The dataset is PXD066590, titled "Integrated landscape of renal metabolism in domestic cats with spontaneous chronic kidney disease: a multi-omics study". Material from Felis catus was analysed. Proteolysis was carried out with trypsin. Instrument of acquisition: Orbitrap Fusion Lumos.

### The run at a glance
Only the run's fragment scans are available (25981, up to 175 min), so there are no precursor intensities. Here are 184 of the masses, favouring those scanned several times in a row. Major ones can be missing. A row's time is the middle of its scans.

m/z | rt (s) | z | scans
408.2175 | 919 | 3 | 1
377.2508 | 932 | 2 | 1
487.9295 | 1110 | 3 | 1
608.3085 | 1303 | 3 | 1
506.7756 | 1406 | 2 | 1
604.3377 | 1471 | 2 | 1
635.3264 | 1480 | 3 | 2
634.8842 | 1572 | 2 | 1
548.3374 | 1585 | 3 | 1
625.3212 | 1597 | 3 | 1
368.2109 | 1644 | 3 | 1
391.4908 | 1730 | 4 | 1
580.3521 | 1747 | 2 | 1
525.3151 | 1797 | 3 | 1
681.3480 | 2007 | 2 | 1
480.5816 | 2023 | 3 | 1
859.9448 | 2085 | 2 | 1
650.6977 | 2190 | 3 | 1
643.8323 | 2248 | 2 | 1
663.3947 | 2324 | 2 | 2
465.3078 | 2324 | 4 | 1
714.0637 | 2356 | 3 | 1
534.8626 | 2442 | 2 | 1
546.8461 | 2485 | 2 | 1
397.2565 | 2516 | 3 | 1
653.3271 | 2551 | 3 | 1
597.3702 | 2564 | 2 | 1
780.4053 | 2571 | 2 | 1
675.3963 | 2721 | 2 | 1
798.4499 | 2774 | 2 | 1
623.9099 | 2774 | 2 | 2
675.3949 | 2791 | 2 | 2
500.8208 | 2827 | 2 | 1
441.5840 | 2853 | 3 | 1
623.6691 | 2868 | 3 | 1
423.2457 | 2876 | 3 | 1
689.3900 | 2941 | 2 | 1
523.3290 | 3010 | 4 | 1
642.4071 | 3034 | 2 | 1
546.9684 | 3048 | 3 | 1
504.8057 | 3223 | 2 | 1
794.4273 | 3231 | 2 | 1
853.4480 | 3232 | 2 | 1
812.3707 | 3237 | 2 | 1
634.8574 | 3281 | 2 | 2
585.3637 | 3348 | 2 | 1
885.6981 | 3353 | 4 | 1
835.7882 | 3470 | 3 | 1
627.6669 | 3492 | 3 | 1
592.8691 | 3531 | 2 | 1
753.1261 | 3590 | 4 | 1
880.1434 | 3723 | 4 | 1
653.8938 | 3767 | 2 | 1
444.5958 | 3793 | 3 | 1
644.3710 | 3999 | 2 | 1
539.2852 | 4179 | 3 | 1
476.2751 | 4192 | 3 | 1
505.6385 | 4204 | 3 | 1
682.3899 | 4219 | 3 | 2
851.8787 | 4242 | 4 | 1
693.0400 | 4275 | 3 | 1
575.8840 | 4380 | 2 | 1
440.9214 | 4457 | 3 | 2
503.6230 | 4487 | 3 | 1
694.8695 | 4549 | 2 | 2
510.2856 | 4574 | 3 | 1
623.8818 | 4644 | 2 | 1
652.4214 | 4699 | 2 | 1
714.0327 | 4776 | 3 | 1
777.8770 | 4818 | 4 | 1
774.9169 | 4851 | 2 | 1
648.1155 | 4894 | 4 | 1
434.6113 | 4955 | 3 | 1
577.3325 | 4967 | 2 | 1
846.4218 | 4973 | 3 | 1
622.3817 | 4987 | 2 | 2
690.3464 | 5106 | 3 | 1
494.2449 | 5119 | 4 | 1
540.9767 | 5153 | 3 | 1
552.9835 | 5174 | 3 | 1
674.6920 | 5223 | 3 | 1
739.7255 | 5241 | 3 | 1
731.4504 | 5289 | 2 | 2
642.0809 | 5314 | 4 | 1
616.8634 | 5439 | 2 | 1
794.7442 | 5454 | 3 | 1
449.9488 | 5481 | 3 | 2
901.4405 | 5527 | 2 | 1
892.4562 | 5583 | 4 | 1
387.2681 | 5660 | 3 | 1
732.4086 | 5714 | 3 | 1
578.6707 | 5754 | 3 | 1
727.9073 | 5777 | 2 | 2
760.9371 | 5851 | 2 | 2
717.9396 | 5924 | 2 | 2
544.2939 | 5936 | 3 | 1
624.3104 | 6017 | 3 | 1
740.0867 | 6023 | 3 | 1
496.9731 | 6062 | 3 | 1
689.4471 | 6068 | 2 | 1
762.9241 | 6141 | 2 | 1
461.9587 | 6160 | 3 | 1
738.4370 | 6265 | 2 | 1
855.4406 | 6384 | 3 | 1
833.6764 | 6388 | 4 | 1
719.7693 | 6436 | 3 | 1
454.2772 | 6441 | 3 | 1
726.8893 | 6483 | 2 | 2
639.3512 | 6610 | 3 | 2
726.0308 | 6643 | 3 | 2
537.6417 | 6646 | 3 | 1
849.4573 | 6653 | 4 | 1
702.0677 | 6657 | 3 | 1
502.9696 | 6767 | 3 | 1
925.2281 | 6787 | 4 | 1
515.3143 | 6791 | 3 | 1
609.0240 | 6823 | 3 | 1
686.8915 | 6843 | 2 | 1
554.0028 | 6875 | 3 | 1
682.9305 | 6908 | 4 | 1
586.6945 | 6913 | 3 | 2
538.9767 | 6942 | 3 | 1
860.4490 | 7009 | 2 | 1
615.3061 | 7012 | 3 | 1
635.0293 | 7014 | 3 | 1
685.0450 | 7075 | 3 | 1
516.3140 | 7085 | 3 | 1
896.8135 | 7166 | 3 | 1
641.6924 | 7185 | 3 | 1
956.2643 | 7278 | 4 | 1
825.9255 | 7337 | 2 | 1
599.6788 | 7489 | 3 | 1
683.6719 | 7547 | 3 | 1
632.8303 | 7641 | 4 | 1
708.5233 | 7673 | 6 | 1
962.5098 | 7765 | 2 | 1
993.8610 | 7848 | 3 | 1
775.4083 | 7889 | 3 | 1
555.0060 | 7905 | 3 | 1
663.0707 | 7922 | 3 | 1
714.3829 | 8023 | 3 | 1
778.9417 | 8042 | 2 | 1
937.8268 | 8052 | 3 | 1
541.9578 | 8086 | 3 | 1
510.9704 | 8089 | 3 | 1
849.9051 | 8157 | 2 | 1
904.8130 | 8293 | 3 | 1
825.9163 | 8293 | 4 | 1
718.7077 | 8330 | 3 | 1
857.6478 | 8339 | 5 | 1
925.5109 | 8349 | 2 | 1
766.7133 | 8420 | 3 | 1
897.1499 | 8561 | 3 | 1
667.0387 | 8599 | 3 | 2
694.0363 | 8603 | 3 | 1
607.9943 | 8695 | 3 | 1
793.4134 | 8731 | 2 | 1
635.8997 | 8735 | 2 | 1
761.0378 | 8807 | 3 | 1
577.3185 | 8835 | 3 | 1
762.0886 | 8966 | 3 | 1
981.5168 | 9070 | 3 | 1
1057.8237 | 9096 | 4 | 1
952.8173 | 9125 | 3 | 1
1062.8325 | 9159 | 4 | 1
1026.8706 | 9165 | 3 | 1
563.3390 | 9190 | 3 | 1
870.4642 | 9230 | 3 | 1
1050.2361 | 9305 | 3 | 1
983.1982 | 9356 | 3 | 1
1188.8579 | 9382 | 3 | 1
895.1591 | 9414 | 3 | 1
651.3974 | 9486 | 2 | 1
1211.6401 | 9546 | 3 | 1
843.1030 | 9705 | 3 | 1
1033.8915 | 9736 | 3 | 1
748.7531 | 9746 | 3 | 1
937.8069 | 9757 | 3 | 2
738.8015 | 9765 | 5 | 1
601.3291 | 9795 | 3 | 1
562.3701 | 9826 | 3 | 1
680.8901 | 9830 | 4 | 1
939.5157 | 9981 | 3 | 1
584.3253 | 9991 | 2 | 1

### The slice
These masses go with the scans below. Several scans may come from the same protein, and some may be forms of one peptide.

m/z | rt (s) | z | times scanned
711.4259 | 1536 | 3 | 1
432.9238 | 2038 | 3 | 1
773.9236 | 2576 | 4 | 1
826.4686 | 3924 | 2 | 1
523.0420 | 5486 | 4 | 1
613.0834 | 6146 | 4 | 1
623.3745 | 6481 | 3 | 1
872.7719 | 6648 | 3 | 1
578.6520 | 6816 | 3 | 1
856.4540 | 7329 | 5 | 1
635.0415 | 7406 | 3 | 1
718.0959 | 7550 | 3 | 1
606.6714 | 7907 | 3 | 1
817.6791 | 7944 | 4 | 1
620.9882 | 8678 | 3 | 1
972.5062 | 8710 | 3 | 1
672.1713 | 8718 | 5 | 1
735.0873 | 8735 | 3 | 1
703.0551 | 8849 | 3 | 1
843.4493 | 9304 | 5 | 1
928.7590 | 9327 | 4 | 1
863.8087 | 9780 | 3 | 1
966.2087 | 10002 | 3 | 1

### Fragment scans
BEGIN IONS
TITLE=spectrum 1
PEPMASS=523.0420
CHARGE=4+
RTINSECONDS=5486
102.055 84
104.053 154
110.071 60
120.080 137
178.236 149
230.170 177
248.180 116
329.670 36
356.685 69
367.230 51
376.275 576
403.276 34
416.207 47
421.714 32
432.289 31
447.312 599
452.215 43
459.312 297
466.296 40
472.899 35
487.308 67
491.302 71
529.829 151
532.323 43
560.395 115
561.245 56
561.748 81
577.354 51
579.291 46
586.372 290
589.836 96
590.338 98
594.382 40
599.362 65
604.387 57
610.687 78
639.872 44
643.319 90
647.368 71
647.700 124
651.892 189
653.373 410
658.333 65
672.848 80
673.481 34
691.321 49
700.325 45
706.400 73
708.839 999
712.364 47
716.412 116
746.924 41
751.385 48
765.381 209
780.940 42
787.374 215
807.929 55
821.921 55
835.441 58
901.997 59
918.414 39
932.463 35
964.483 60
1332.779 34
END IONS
Best hit: MQRLEEMLNRDILAK[+229.1629]
How sure: 99%
Alternative assignments: none close
Source protein: Serpin domain-containing protein (SERPINA4, A0ABI7Y024)
Peaks accounted for:
102.055	imm E
104.053	imm M
230.170	tag ion
329.670	b5^2
376.275	y1
416.207	b3
447.312	y2
472.899	b11^3
529.829	y7^2
560.395	y3
586.372	y8^2
610.687	y13^3
651.892	y9^2
653.373	y14^3
658.333	b5
673.481	y4
700.325	b11-17^2
708.839	b11^2
716.412	y10^2
765.381	b12^2
780.940	y11^2
787.374	b6
821.921	b13^2
918.414	b7

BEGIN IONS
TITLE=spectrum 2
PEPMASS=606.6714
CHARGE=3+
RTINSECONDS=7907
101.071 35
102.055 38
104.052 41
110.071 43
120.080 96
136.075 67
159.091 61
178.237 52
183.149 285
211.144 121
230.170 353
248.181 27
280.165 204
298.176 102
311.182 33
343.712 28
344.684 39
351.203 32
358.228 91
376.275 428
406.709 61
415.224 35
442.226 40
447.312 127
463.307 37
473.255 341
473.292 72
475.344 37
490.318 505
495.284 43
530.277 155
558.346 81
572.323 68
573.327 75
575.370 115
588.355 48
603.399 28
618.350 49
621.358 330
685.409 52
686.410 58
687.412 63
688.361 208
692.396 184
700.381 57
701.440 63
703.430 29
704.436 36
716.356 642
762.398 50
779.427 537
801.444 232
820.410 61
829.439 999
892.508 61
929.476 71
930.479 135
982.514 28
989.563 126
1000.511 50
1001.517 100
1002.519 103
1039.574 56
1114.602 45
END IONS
Best hit: [+229.1629]-QN[+0.9840]GWLPISAMNK[+229.1629]
How sure: 99%
Alternative assignments: none close
Source protein: NADH dehydrogenase [ubiquinone] flavoprotein 2, mitochondrial (NDUFV2, A0ABI7WAG3)
Peaks accounted for:
101.071	imm Q
104.052	imm M
159.091	imm W
183.149	LP-28 internal
211.144	LP internal
230.170	tag ion
280.165	PIS-18 internal
298.176	PIS internal
311.182	y3^2
358.228	b1
376.275	y1
473.255	b2
473.292	y2-17
490.318	y2
495.284	y7^2
530.277	b3
621.358	y3
688.361	a4
692.396	y4
716.356	b4
762.398	y5-17
779.427	y5
801.444	a5
829.439	b5
892.508	y6
989.563	y7
1039.574	b7

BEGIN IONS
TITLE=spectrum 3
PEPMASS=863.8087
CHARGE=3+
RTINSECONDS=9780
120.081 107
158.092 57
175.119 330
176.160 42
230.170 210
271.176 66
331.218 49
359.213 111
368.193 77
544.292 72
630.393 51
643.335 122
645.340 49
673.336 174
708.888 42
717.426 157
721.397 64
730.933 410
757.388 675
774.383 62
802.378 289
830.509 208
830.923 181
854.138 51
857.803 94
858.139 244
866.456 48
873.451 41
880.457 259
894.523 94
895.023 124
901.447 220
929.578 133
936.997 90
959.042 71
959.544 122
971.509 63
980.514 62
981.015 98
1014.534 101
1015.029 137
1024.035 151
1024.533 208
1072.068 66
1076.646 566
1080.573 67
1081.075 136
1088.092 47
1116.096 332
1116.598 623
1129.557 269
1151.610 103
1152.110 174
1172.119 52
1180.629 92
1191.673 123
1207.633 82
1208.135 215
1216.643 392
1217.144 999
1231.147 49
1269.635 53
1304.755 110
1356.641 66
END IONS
Best hit: [+229.1629]-EGQEEVLDRLDFVLSSLAALR
How sure: 99%
Alternative assignments: none close
Source protein: Regulator of microtubule dynamics protein 3 (RMDN3, A0ABI7XJ25)
Peaks accounted for:
120.081	imm F
158.092	y1-17
175.119	y1
230.170	tag ion
271.176	y2-17
331.218	a1
359.213	b1
544.292	b3
630.393	y6
643.335	b9^2
645.340	a4
673.336	b4
717.426	y7
730.933	y13^2
757.388	b11^2
774.383	a5
802.378	b5
830.509	y8
830.923	b12^2
857.803	p-18^3
858.139	p-17^3
873.451	a6
880.457	b13^2
894.523	y16^2
895.023	y16^2 isotope
901.447	b6
929.578	y9
936.997	b14^2
959.042	y17^2
959.544	y17^2 isotope
971.509	b15-18^2
980.514	b15^2
981.015	b15^2 isotope
1014.534	b7
1015.029	b16-18^2
1024.035	b16^2
1024.533	b16^2 isotope
1072.068	b17-17^2
1076.646	y10
1080.573	b17^2
1081.075	b17^2 isotope
1116.096	b18^2
1116.598	b18^2 isotope
1129.557	b8
1151.610	b19^2
1152.110	b19^2 isotope
1191.673	y11
1304.755	y12

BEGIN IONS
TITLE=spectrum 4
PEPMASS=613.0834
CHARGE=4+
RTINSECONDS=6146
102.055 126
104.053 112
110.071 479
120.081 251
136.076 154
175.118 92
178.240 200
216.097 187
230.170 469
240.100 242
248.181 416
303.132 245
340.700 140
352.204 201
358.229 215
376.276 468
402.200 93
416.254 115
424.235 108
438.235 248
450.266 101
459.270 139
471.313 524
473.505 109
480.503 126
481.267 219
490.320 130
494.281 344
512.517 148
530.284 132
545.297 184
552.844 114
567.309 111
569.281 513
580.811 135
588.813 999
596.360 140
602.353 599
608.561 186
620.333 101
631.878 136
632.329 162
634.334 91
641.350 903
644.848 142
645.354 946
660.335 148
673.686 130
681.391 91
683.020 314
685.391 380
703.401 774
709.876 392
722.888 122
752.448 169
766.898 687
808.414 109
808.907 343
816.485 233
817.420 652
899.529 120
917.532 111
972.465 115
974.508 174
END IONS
Best hit: [+229.1629]-QLMTLTNELSQARDENK[+229.1629]
How sure: 99%
Alternative assignments: none close
Source protein: FERM domain-containing protein (EZR, A0ABI7YAT5)
Peaks accounted for:
102.055	imm E
104.053	imm M
216.097	TN internal
230.170	tag ion
358.229	b1
376.276	y1
471.313	b2
481.267	y6^2
490.320	y2
545.297	y7^2
588.813	y8^2
602.353	b3
645.354	y9^2
660.335	y15^3
685.391	b4-18
703.401	b4
709.876	y10^2
766.898	y11^2
808.414	y12-18^2
808.907	y12-17^2
816.485	b5
817.420	y12^2
899.529	b6-18
917.532	b6

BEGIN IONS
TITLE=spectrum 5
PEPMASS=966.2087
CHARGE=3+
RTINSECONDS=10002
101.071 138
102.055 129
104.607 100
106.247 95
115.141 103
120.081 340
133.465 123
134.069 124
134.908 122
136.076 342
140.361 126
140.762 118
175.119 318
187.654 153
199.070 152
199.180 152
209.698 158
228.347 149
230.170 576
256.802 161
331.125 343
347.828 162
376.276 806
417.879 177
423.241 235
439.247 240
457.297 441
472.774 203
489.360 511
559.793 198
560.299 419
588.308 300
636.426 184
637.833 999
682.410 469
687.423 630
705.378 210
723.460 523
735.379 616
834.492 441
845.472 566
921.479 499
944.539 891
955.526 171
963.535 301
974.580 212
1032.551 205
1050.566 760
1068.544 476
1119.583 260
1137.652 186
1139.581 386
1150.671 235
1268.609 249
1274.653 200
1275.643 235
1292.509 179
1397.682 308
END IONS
Best hit: [+229.1629]-TATALFESPLSATVQDALQSFLK[+229.1629]
How sure: 90%
Alternative assignments: none close
Source protein: Regulator of microtubule dynamics protein 3 (RMDN3, A0ABI7XJ25)
Peaks accounted for:
101.071	imm Q
102.055	imm E
120.081	imm F
230.170	tag ion
376.276	y1
489.360	y2
636.426	y3
687.423	b5
723.460	y4
834.492	b6
963.535	b7
1032.551	b8-18
1050.566	b8
1150.671	y8

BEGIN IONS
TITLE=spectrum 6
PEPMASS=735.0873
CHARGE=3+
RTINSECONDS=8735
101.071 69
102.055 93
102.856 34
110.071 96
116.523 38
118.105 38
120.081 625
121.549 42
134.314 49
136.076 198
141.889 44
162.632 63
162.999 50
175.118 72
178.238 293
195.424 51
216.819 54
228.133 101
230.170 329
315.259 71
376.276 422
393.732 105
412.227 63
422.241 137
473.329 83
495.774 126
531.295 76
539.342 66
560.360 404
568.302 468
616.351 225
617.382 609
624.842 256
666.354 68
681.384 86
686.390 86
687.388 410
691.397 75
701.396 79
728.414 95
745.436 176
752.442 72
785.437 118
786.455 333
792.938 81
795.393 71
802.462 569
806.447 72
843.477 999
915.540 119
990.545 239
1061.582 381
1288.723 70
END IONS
Best hit: [+229.1629]-IASDAVGFALNLGQGPSK[+229.1629]
How sure: 99%
Alternative assignments: none close
Source protein: Galectin (LGALS2, A0ABI7ZHP8)
Peaks accounted for:
101.071	imm Q
120.081	imm F
228.133	LN internal
230.170	tag ion
315.259	a1
376.276	y1
473.329	a3
560.360	y3
616.351	b4
617.382	y4
687.388	b5
728.414	y5-17
745.436	y5
785.437	y6-17
786.455	b6
802.462	y6
843.477	b7
915.540	y7
990.545	b8
1061.582	b9

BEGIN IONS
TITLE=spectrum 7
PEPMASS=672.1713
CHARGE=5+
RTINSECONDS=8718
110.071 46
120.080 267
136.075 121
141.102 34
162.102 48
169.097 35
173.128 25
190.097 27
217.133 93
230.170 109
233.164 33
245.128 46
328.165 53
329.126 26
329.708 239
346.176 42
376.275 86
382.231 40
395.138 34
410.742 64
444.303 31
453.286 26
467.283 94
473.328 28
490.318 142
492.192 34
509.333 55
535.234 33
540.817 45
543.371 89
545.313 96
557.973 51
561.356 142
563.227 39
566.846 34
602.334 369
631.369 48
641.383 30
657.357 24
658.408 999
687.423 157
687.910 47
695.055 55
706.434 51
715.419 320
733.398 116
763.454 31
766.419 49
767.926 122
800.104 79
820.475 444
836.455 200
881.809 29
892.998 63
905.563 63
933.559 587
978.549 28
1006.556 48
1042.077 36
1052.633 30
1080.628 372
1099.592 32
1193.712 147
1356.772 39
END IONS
Best hit: [+229.1629]-SLDGIPFTVDAGGLIHC[+57.0215]IEDFHK[+229.1629]K[+229.1629]
How sure: 99%
Alternative assignments: none close
Source protein: LIM zinc-binding domain-containing protein (LPP, A0ABI8AAJ6)
Peaks accounted for:
110.071	imm H
120.080	imm F
230.170	tag ion
328.165	PFT-18 internal
346.176	PFT internal
376.275	y1
509.333	y4^2
545.313	b3
557.973	y9^3
566.846	y5^2
602.334	b4
631.369	y6^2
687.423	a5
687.910	y7^2
695.055	y14^3
715.419	b5
733.398	y15^3
766.419	y16^3
767.926	y8^2
800.104	y17^3
836.455	y9^2
892.998	y10^2
1006.556	y13^2
1042.077	y14^2
1099.592	y15^2

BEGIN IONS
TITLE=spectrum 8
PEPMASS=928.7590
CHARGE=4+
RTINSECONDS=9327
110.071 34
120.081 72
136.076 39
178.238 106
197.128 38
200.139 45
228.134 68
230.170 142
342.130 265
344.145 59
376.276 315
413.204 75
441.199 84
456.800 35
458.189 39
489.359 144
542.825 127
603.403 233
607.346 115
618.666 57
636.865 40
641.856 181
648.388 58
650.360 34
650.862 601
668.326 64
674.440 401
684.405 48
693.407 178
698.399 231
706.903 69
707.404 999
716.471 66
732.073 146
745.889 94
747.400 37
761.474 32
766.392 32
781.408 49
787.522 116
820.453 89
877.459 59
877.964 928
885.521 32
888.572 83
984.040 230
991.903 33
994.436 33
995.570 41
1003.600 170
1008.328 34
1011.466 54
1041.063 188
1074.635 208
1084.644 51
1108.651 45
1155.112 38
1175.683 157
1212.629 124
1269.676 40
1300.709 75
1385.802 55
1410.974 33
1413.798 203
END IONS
Best hit: [+229.1629]-K[+229.1629]EPVGDESIPEDVLNLDDLTADTLANLK[+229.1629]
How sure: 99%
Alternative assignments: none close
Source protein: serine--tRNA ligase (SARS1, A0ABI7ZLF4)
Peaks accounted for:
197.128	PV internal
200.139	LN-28 internal
228.134	LN internal
230.170	tag ion
342.130	PED internal
344.145	EDV internal
376.276	y1
441.199	PEDV internal
456.800	b4^2
458.189	NLDD internal
489.359	y2
542.825	b6^2
603.403	y3
607.346	b7^2
641.856	b8-18^2
650.862	b8^2
668.326	PEDVLN internal
674.440	y4
698.399	b9-18^2
707.404	b9^2
716.471	b2
787.522	y5
820.453	b11^2
877.964	b12^2
888.572	y6
984.040	b14^2
1003.600	y7
1041.063	b15^2
1074.635	y8
1084.644	b6
1155.112	b17^2
1175.683	y9
1212.629	b18^2
1300.709	b8
1385.802	a9
1413.798	b9

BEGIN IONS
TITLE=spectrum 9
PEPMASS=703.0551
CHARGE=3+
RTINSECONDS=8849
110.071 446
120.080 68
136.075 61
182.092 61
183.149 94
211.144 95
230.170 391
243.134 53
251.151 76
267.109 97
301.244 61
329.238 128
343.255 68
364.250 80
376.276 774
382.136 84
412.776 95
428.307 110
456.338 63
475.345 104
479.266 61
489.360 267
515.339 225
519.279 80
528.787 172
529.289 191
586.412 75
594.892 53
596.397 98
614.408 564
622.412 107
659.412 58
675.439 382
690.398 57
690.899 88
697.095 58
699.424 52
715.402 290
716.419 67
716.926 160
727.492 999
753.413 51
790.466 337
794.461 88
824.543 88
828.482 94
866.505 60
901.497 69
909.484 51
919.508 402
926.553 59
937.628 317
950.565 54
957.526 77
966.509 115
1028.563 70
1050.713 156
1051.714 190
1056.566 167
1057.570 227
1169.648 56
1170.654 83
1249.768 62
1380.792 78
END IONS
Best hit: [+229.1629]-MGTPVLEALGDGDFVK[+229.1629]
How sure: 99%
Alternative assignments: none close
Source protein: Phosphoenolpyruvate carboxykinase, cytosolic [GTP] (PCK1, A0ABI7WKA3)
Peaks accounted for:
120.080	imm F
230.170	tag ion
376.276	y1
475.345	y2
519.279	b3
622.412	y3
715.402	b5
794.461	y5
828.482	b6
909.484	y6
957.526	b7
966.509	y7
1028.563	b8

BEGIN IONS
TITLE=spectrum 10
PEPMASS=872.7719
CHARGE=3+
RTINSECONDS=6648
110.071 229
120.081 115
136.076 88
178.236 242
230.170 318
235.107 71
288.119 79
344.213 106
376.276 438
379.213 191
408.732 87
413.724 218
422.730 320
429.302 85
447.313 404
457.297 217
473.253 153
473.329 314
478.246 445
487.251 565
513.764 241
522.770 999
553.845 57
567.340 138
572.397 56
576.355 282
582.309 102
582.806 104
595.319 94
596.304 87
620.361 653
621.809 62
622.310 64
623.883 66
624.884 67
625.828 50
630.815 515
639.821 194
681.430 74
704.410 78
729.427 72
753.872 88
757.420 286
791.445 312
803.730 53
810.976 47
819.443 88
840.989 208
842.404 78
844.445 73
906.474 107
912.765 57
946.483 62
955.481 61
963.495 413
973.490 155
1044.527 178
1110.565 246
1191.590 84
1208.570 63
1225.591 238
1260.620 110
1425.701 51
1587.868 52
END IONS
Best hit: [+229.1629]-NLYHSEAFSIN[+0.9840]FGDSQEAK[+229.1629]
How sure: 99%
Alternative assignments: none close
Source protein: Serpin domain-containing protein (SERPINA4, A0ABI7Y024)
Peaks accounted for:
110.071	imm H
120.081	imm F
136.076	imm Y
230.170	tag ion
235.107	FS internal
288.119	SEA internal
344.213	b1
376.276	y1
379.213	b4^2
413.724	b5-18^2
422.730	b5^2
429.302	a2
447.313	y2
457.297	b2
478.246	b6-18^2
487.251	b6^2
513.764	b7-18^2
522.770	b7^2
576.355	y3
596.304	b8^2
620.361	b3
630.815	b9-18^2
639.821	b9^2
704.410	y4
729.427	a4
753.872	b11^2
757.420	b4
791.445	y5
844.445	b5
906.474	y6
955.481	b6-18
963.495	y7
973.490	b6
1044.527	b7
1110.565	y8
1191.590	b8
1208.570	y9-17
1225.591	y9
1260.620	b9-18
1425.701	y11

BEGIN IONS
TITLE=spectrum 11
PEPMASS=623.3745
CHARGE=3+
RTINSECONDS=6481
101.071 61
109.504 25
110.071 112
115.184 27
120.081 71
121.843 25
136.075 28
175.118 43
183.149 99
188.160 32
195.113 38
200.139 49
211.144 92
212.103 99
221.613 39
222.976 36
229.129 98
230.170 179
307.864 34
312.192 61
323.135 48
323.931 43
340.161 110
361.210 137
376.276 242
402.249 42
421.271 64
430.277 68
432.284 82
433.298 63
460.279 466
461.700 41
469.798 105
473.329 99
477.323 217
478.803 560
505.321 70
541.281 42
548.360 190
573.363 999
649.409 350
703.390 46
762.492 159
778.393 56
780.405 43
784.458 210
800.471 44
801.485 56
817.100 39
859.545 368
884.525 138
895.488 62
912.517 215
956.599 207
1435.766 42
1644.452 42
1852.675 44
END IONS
Best hit: [+229.1629]-MVIPNQPPLTATK[+229.1629]
How sure: 99%
Alternative assignments: none close
Source protein: LIM zinc-binding domain-containing protein (LPP, A0ABI8AAJ6)
Peaks accounted for:
101.071	imm Q
183.149	IP-28 internal
195.113	PP internal
211.144	IP internal
212.103	PN internal
230.170	tag ion
312.192	PLT internal
340.161	PNQ internal
361.210	b1
376.276	y1
421.271	y6-18^2
430.277	y6^2
432.284	a2
460.279	b2
469.798	y7-18^2
477.323	y2
478.803	y7^2
548.360	y3
573.363	b3
649.409	y4
762.492	y5
784.458	b5
859.545	y6
884.525	a6
895.488	b6-17
912.517	b6
956.599	y7

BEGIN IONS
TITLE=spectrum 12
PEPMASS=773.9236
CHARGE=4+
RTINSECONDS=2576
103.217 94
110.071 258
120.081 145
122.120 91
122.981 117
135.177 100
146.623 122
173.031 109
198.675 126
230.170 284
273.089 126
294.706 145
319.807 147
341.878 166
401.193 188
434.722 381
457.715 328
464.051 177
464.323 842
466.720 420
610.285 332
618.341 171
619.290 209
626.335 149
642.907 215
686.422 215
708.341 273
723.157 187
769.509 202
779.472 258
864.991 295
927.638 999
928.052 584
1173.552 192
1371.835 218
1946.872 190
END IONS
Best hit: [+229.1629]-M[+15.9949]ETTHSFGTPSISVSTQQPPK[+229.1629]K[+229.1629] at M+1
How sure: 90%
Alternative assignments: none close
Source protein: LIM zinc-binding domain-containing protein (LPP, A0ABI8AAJ6)
Peaks accounted for:
110.071	imm H
120.081	imm F
230.170	tag ion
457.715	b6-18^2
464.323	y4^2
466.720	b6^2
610.285	b9-18^2
619.290	b9^2
642.907	y7^2
686.422	y8^2
708.341	b4
779.472	y10^2
927.638	y4
928.052	y13^2
1371.835	y8

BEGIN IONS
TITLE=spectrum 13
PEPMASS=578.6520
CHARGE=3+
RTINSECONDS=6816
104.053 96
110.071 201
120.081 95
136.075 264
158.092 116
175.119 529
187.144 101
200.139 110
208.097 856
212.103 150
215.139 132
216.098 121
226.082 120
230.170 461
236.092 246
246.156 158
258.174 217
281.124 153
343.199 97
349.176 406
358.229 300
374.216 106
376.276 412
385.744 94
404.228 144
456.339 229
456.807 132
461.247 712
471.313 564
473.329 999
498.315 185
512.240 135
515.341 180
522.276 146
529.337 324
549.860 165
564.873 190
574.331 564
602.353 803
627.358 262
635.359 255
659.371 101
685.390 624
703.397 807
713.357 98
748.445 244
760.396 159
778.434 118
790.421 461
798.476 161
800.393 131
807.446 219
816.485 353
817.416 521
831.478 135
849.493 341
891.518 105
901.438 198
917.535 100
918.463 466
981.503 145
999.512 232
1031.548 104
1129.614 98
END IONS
Compared with scan 4, the neutral mass is about 715.37 Da lighter. Recurring here: scan 4's b1, b2, b3, b4, b5 and b6.
Best hit: [+229.1629]-QLMTLTNELSQAR
How sure: 99%
Alternative assignments: none close
Source protein: FERM domain-containing protein (EZR, A0ABI7YAT5)
Peaks accounted for:
104.053	imm M
158.092	y1-17
175.119	y1
187.144	TL-28 internal
215.139	TL internal
216.098	TN internal
230.170	tag ion
246.156	y2
358.229	b1
374.216	y3
461.247	y4
471.313	b2
574.331	y5
602.353	b3
685.390	b4-18
703.397	b4
798.476	b5-18
800.393	y7-17
816.485	b5
817.416	y7
901.438	y8-17
917.535	b6
918.463	y8
1031.548	y9

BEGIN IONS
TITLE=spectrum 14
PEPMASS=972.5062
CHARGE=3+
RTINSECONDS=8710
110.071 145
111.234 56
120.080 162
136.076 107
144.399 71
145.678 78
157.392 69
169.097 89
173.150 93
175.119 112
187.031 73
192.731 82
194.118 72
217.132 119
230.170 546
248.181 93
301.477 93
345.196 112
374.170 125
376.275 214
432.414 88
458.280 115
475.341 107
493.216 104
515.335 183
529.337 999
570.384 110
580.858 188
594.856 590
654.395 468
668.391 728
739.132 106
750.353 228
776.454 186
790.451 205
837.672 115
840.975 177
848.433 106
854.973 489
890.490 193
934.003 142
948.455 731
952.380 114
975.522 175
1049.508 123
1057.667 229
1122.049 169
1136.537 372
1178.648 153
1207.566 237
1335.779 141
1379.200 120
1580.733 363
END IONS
Best hit: [+229.1629]-DILK[+229.1629]EMFPFEASTPTGISASC[+57.0215]R
How sure: 99%
Alternative assignments: none close
Source protein: Thymopoietin (TMPO, A0ABI7Z763)
Peaks accounted for:
120.080	imm F
175.119	y1
230.170	tag ion
345.196	b1
374.170	PFE internal
458.280	b2
493.216	y4
529.337	b5^2
594.856	b6^2
668.391	b7^2
750.353	y7
790.451	b9^2
854.973	b10^2
890.490	b11^2
934.003	b12^2
948.455	y9
975.522	b13-18^2
1049.508	y10
1057.667	b5
1136.537	y11
1207.566	y12
1335.779	b7
1580.733	y15

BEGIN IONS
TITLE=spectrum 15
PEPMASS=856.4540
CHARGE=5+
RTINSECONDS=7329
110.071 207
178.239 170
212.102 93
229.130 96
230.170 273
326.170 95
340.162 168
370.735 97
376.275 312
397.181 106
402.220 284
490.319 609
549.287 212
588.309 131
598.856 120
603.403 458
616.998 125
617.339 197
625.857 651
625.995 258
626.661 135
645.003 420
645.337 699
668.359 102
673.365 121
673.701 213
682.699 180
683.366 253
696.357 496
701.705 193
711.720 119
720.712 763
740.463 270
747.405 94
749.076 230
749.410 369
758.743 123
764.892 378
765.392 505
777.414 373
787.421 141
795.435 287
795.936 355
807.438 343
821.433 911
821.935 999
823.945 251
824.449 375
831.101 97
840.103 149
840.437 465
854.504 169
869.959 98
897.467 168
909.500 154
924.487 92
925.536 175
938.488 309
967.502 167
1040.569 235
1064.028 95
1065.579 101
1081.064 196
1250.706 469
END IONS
Best hit: unidentified

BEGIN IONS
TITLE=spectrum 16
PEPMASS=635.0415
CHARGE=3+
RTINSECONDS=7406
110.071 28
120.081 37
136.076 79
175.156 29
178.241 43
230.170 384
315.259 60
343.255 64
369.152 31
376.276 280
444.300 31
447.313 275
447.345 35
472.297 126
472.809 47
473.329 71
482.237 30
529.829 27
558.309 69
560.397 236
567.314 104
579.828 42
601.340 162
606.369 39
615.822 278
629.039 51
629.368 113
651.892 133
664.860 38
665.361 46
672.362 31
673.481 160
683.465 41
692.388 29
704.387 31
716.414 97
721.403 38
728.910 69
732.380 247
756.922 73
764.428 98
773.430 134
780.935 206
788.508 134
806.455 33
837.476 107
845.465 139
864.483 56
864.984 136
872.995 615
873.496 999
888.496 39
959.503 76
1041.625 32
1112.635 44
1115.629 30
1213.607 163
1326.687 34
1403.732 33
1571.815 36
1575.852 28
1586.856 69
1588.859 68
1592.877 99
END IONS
Relative to scan 1, this peptide measures about 186.04 Da lighter. Shared peaks include scan 1's y1, y2, y3, y4, y7^2, y9^2, y10^2 and y11^2. Moved by the same mass, divided by the ion's charge: that scan's b5 to 472.297 (b2 here), b6 to 601.340 (b3 here), b7 to 732.380 (b4 here), b11^2 to 615.822 (b8^2 here), b12^2 to 672.362 (b9^2 here).
Best hit: [+229.1629]-LEEMLNRDILAK[+229.1629]
How sure: 99%
Alternative assignments: none close
Source protein: Serpin domain-containing protein (SERPINA4, A0ABI7Y024)
Peaks accounted for:
230.170	tag ion
315.259	a1
343.255	b1
376.276	y1
444.300	a2
447.313	y2
472.297	b2
472.809	y6^2
529.829	y7^2
558.309	b7^2
560.397	y3
601.340	b3
615.822	b8^2
629.039	p-18^3
629.368	p-17^3
651.892	y9^2
672.362	b9^2
673.481	y4
704.387	a4
716.414	y10^2
728.910	b10^2
732.380	b4
764.428	b11^2
780.935	y11^2
788.508	y5
845.465	b5
959.503	b6
1041.625	y7-17
1213.607	b8-17
1326.687	b9-17

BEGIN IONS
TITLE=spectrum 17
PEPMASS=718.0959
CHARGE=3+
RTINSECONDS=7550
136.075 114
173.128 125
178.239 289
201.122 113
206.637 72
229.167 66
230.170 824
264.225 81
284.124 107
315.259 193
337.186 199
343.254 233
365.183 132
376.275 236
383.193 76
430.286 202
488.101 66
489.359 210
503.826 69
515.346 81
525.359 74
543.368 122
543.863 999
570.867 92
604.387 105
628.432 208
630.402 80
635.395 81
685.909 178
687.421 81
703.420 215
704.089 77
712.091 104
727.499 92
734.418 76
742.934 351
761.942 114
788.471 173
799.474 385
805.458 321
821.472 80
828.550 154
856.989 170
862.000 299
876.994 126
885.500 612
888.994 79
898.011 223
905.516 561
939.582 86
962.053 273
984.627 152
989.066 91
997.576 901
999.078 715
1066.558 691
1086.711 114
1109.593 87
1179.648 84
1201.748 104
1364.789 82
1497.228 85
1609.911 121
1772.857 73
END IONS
Best hit: [+229.1629]-LSISGTYDLQTVLRK[+229.1629]
How sure: 98%
Alternative assignments: none close
Source protein: Serpin domain-containing protein (SERPINA4, A0ABI7Y024)
Peaks accounted for:
136.075	imm Y
173.128	SI-28 internal
201.122	SI internal
230.170	tag ion
315.259	a1
343.254	b1
376.275	y1
430.286	b2
515.346	y2-17
525.359	b3-18
543.368	b3
543.863	y7^2
628.432	y3-17
630.402	b4
687.421	b5
712.091	p-18^3
727.499	y4-17
761.942	y11^2
788.471	b6
805.458	y12^2
828.550	y5-17
862.000	y13^2
905.516	y14^2
1066.558	b8
1086.711	y7
1179.648	b9
1201.748	y8
1609.911	y12

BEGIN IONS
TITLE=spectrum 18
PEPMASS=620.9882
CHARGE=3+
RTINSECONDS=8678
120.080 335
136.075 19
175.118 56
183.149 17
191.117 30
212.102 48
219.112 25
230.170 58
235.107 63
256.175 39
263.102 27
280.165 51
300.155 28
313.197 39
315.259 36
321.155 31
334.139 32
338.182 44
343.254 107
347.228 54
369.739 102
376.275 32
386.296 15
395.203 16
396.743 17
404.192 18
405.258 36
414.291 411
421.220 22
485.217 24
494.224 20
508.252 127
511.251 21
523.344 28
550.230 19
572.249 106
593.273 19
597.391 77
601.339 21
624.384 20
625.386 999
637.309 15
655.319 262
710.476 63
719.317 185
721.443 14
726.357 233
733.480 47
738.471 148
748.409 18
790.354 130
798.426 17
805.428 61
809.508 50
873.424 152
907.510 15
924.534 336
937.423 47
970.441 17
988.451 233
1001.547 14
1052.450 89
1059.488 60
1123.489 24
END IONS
Best hit: [+229.1629]-IAPNLADFAFSM[+15.9949]YR
How sure: 99%
Alternative assignments: none close
Source protein: Serpin domain-containing protein (SERPINA4, A0ABI7Y024)
Peaks accounted for:
120.080	imm F
136.075	imm Y
175.118	y1
191.117	FA-28 internal
212.102	PN internal
219.112	FA internal
230.170	tag ion
235.107	FS internal
263.102	DF internal
300.155	LAD internal
315.259	a1
321.155	y2-17
334.139	ADF internal
338.182	y2
343.254	b1
386.296	a2
414.291	b2
421.220	y3-64
485.217	y3
508.252	y4-64
511.251	PNLAD internal
572.249	y4
597.391	a4
625.386	b4
655.319	y5-64
710.476	a5
719.317	y5
721.443	b5-17
726.357	y6-64
738.471	b5
790.354	y6
809.508	b6
873.424	y7-64
907.510	b7-17
924.534	b7
937.423	y7
988.451	y8-64
1052.450	y8
1059.488	y9-64
1123.489	y9

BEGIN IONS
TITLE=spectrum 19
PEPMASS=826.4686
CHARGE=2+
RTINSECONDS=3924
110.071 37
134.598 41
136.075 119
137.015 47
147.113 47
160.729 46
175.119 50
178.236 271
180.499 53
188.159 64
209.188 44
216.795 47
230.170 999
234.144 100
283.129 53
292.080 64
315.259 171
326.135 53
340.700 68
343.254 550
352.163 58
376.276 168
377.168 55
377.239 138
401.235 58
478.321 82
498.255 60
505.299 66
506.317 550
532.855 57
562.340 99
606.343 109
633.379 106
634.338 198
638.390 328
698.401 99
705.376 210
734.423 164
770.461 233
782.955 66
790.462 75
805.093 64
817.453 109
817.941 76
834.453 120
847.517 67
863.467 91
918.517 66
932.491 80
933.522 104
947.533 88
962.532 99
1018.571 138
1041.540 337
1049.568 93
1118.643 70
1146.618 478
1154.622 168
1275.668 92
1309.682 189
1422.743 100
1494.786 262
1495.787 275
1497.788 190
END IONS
Best hit: [+229.1629]-LYPSVEK[+229.1629]PSSS
How sure: 99%
Alternative assignments: none close
Source protein: Mitochondrial fission process protein 1 (MTFP1, A0ABI7YHJ8)
Peaks accounted for:
136.075	imm Y
230.170	tag ion
315.259	a1
343.254	b1
377.168	y4
478.321	a2
506.317	b2
638.390	b7^2
734.423	y5
770.461	PSVEK[+229.1629] internal
863.467	y6
918.517	b6
962.532	y7
1049.568	y8
1146.618	y9
1309.682	y10

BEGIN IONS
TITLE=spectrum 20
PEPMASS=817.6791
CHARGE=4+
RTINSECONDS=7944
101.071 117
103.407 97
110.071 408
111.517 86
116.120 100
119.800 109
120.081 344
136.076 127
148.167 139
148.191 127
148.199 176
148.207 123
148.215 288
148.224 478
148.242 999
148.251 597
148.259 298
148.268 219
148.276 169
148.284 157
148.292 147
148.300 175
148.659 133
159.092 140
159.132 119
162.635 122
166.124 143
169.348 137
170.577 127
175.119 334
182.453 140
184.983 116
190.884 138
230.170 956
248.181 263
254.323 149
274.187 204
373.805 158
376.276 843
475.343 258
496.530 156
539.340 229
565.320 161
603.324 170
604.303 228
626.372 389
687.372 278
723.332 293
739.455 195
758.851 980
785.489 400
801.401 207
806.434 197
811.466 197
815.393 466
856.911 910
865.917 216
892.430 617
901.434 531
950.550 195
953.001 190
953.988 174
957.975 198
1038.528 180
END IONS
Best hit: [+229.1629]-EYC[+57.0215]LGPTHEEAITALVASQQTLSYK[+229.1629]
How sure: 90%
Alternative assignments: none close
Source protein: proline--tRNA ligase (PARS2, A0ABI7XYV7)
Peaks accounted for:
101.071	imm Q
110.071	imm H
136.076	imm Y
230.170	tag ion
376.276	y1
539.340	y2
626.372	y3
723.332	b10^2
739.455	y4
758.851	b11^2
815.393	b12^2
856.911	b13-18^2
865.917	b13^2
892.430	b14-18^2
901.434	b14^2
950.550	y6-18
957.975	b15^2

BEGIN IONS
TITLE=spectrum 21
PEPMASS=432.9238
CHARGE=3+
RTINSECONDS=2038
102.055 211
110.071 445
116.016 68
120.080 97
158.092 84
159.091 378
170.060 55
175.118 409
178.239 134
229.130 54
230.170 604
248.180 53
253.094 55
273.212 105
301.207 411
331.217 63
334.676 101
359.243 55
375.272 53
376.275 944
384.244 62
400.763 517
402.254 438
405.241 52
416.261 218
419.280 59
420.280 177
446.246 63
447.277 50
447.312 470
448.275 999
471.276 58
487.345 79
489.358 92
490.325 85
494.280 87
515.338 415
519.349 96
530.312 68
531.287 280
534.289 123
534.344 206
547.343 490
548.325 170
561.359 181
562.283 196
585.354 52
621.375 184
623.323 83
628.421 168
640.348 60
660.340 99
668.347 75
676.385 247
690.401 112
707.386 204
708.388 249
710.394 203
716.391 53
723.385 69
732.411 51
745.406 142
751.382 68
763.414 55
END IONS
Best hit: [+229.1629]-AFVESSAK[+229.1629]
How sure: 99%
Alternative assignments: none close
Source protein: Phosphoenolpyruvate carboxykinase, cytosolic [GTP] (PCK1, A0ABI7WKA3)
Peaks accounted for:
102.055	imm E
120.080	imm F
230.170	tag ion
273.212	a1
301.207	b1
376.275	y1
420.280	a2
447.312	y2
448.275	b2
519.349	a3
534.344	y3
547.343	b3
621.375	y4
676.385	b4
732.411	y5-18
745.406	b5-18
763.414	b5

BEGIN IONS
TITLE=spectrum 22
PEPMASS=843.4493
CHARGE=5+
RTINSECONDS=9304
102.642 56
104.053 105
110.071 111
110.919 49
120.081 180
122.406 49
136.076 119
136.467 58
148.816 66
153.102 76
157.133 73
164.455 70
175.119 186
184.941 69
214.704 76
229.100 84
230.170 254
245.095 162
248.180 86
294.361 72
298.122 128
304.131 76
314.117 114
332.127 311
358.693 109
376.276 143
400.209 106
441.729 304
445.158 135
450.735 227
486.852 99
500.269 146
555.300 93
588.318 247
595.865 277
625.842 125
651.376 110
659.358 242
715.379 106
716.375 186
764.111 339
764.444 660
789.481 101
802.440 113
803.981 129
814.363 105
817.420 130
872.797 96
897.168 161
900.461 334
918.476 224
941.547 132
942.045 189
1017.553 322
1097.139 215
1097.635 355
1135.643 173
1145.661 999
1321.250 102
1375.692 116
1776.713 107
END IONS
Best hit: [+229.1629]-GTEAAGTTVM[+15.9949]EAIPMSMPPTIQFNK[+229.1629]PFVIILYDR
How sure: 30%
Alternative assignments: [+229.1629]-GTEAAGTTVMEAIPMSM[+15.9949]PPTIQFNK[+229.1629]PFVIILYDR, 30%; [+229.1629]-GTEAAGTTVMEAIPM[+15.9949]SMPPTIQFNK[+229.1629]PFVIILYDR, 30%
Source protein: Serpin domain-containing protein (SERPINA4, A0ABI7Y024)
Peaks accounted for (first sequence):
104.053	imm M
120.081	imm F
136.076	imm Y
175.119	y1
229.100	PM internal
230.170	tag ion
588.318	b4
659.358	b5
716.375	b6
764.111	y17^3
764.444	y17^3 isotope
803.981	y11^2
817.420	b7
900.461	b8-18
918.476	b8
941.547	y13^2
942.045	y13^2 isotope
1017.553	b9
1097.139	y16^2
1097.635	y16^2 isotope
1135.643	y9
1145.661	y17^2

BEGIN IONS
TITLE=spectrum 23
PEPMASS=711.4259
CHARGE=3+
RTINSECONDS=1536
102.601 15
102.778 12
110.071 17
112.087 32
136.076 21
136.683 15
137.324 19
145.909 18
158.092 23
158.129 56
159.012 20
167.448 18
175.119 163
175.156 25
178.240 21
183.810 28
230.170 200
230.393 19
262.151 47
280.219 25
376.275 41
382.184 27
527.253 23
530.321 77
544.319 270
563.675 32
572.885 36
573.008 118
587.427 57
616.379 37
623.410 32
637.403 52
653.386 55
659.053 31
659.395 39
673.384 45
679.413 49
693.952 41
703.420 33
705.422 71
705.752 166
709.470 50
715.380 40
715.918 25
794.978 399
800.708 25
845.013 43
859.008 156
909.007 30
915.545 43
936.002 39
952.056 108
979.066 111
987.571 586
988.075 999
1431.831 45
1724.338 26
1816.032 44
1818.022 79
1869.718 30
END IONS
Best hit: [+229.1629]-K[+229.1629]AEK[+229.1629]ELSDQIQR
How sure: 99%
Alternative assignments: none close
Source protein: FERM domain-containing protein (EZR, A0ABI7YAT5)
Peaks accounted for:
112.087	imm R-17
158.092	y1-17
175.119	y1
230.170	tag ion
544.319	y4
572.885	b4^2
587.427	b1
637.403	b5^2
673.384	y9^2
693.952	b6^2
705.422	p-18^3
705.752	p-17^3
794.978	b8^2
859.008	b9^2
915.545	b10^2

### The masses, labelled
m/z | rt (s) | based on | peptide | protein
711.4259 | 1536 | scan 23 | [+229.1629]-K[+229.1629]AEK[+229.1629]ELSDQIQR | EZR
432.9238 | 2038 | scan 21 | [+229.1629]-AFVESSAK[+229.1629] | PCK1
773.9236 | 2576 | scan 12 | [+229.1629]-M[+15.9949]ETTHSFGTPSISVSTQQPPK[+229.1629]K[+229.1629] at M+1 | LPP
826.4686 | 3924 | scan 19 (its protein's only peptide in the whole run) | [+229.1629]-LYPSVEK[+229.1629]PSSS | MTFP1 (rests on one peptide)
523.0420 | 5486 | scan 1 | MQRLEEMLNRDILAK[+229.1629] | SERPINA4
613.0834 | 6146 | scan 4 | [+229.1629]-QLMTLTNELSQARDENK[+229.1629] | EZR
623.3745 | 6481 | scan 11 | [+229.1629]-MVIPNQPPLTATK[+229.1629] | LPP
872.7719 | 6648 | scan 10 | [+229.1629]-NLYHSEAFSIN[+0.9840]FGDSQEAK[+229.1629] | SERPINA4
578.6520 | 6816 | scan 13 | [+229.1629]-QLMTLTNELSQAR | EZR
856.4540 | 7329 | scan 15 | unknown | -
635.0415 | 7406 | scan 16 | [+229.1629]-LEEMLNRDILAK[+229.1629] | SERPINA4
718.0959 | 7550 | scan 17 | [+229.1629]-LSISGTYDLQTVLRK[+229.1629] | SERPINA4
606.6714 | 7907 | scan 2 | [+229.1629]-QN[+0.9840]GWLPISAMNK[+229.1629] | NDUFV2
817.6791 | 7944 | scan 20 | [+229.1629]-EYC[+57.0215]LGPTHEEAITALVASQQTLSYK[+229.1629] | PARS2
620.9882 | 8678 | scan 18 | [+229.1629]-IAPNLADFAFSM[+15.9949]YR | SERPINA4
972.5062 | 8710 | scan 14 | [+229.1629]-DILK[+229.1629]EMFPFEASTPTGISASC[+57.0215]R | TMPO
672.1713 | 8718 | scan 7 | [+229.1629]-SLDGIPFTVDAGGLIHC[+57.0215]IEDFHK[+229.1629]K[+229.1629] | LPP
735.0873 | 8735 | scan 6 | [+229.1629]-IASDAVGFALNLGQGPSK[+229.1629] | LGALS2
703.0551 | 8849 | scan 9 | [+229.1629]-MGTPVLEALGDGDFVK[+229.1629] | PCK1
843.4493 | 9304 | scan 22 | [+229.1629]-GTEAAGTTVM[+15.9949]EAIPMSMPPTIQFNK[+229.1629]PFVIILYDR (site uncertain) | SERPINA4
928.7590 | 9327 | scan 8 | [+229.1629]-K[+229.1629]EPVGDESIPEDVLNLDDLTADTLANLK[+229.1629] | SARS1
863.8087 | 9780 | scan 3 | [+229.1629]-EGQEEVLDRLDFVLSSLAALR | RMDN3
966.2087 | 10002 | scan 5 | [+229.1629]-TATALFESPLSATVQDALQSFLK[+229.1629] | RMDN3

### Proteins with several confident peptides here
- Scans 1, 10, 16, 17, 18 and 22: 6 peptides of Serpin domain-containing protein (SERPINA4, A0ABI7Y024). These scans cover residues 117-130, 227-245, 351-365, 382-396 and 435-468 of its 500 residues.
- Scans 3 and 5: 2 peptides of Regulator of microtubule dynamics protein 3 (RMDN3, A0ABI7XJ25). These scans cover residues 85-105 and 409-431 of its 493 residues.
- Scans 4, 13 and 23: 3 peptides of FERM domain-containing protein (EZR, A0ABI7YAT5). These scans cover residues 360-371 and 530-546 of its 586 residues.
- Scans 7, 11 and 12: 3 peptides of LIM zinc-binding domain-containing protein (LPP, A0ABI8AAJ6). These scans cover residues 46-67, 187-199 and 533-556 of its 637 residues.
- Scans 9 and 21: 2 peptides of Phosphoenolpyruvate carboxykinase, cytosolic [GTP] (PCK1, A0ABI7WKA3). These scans cover residues 29-36 and 176-191 of its 622 residues.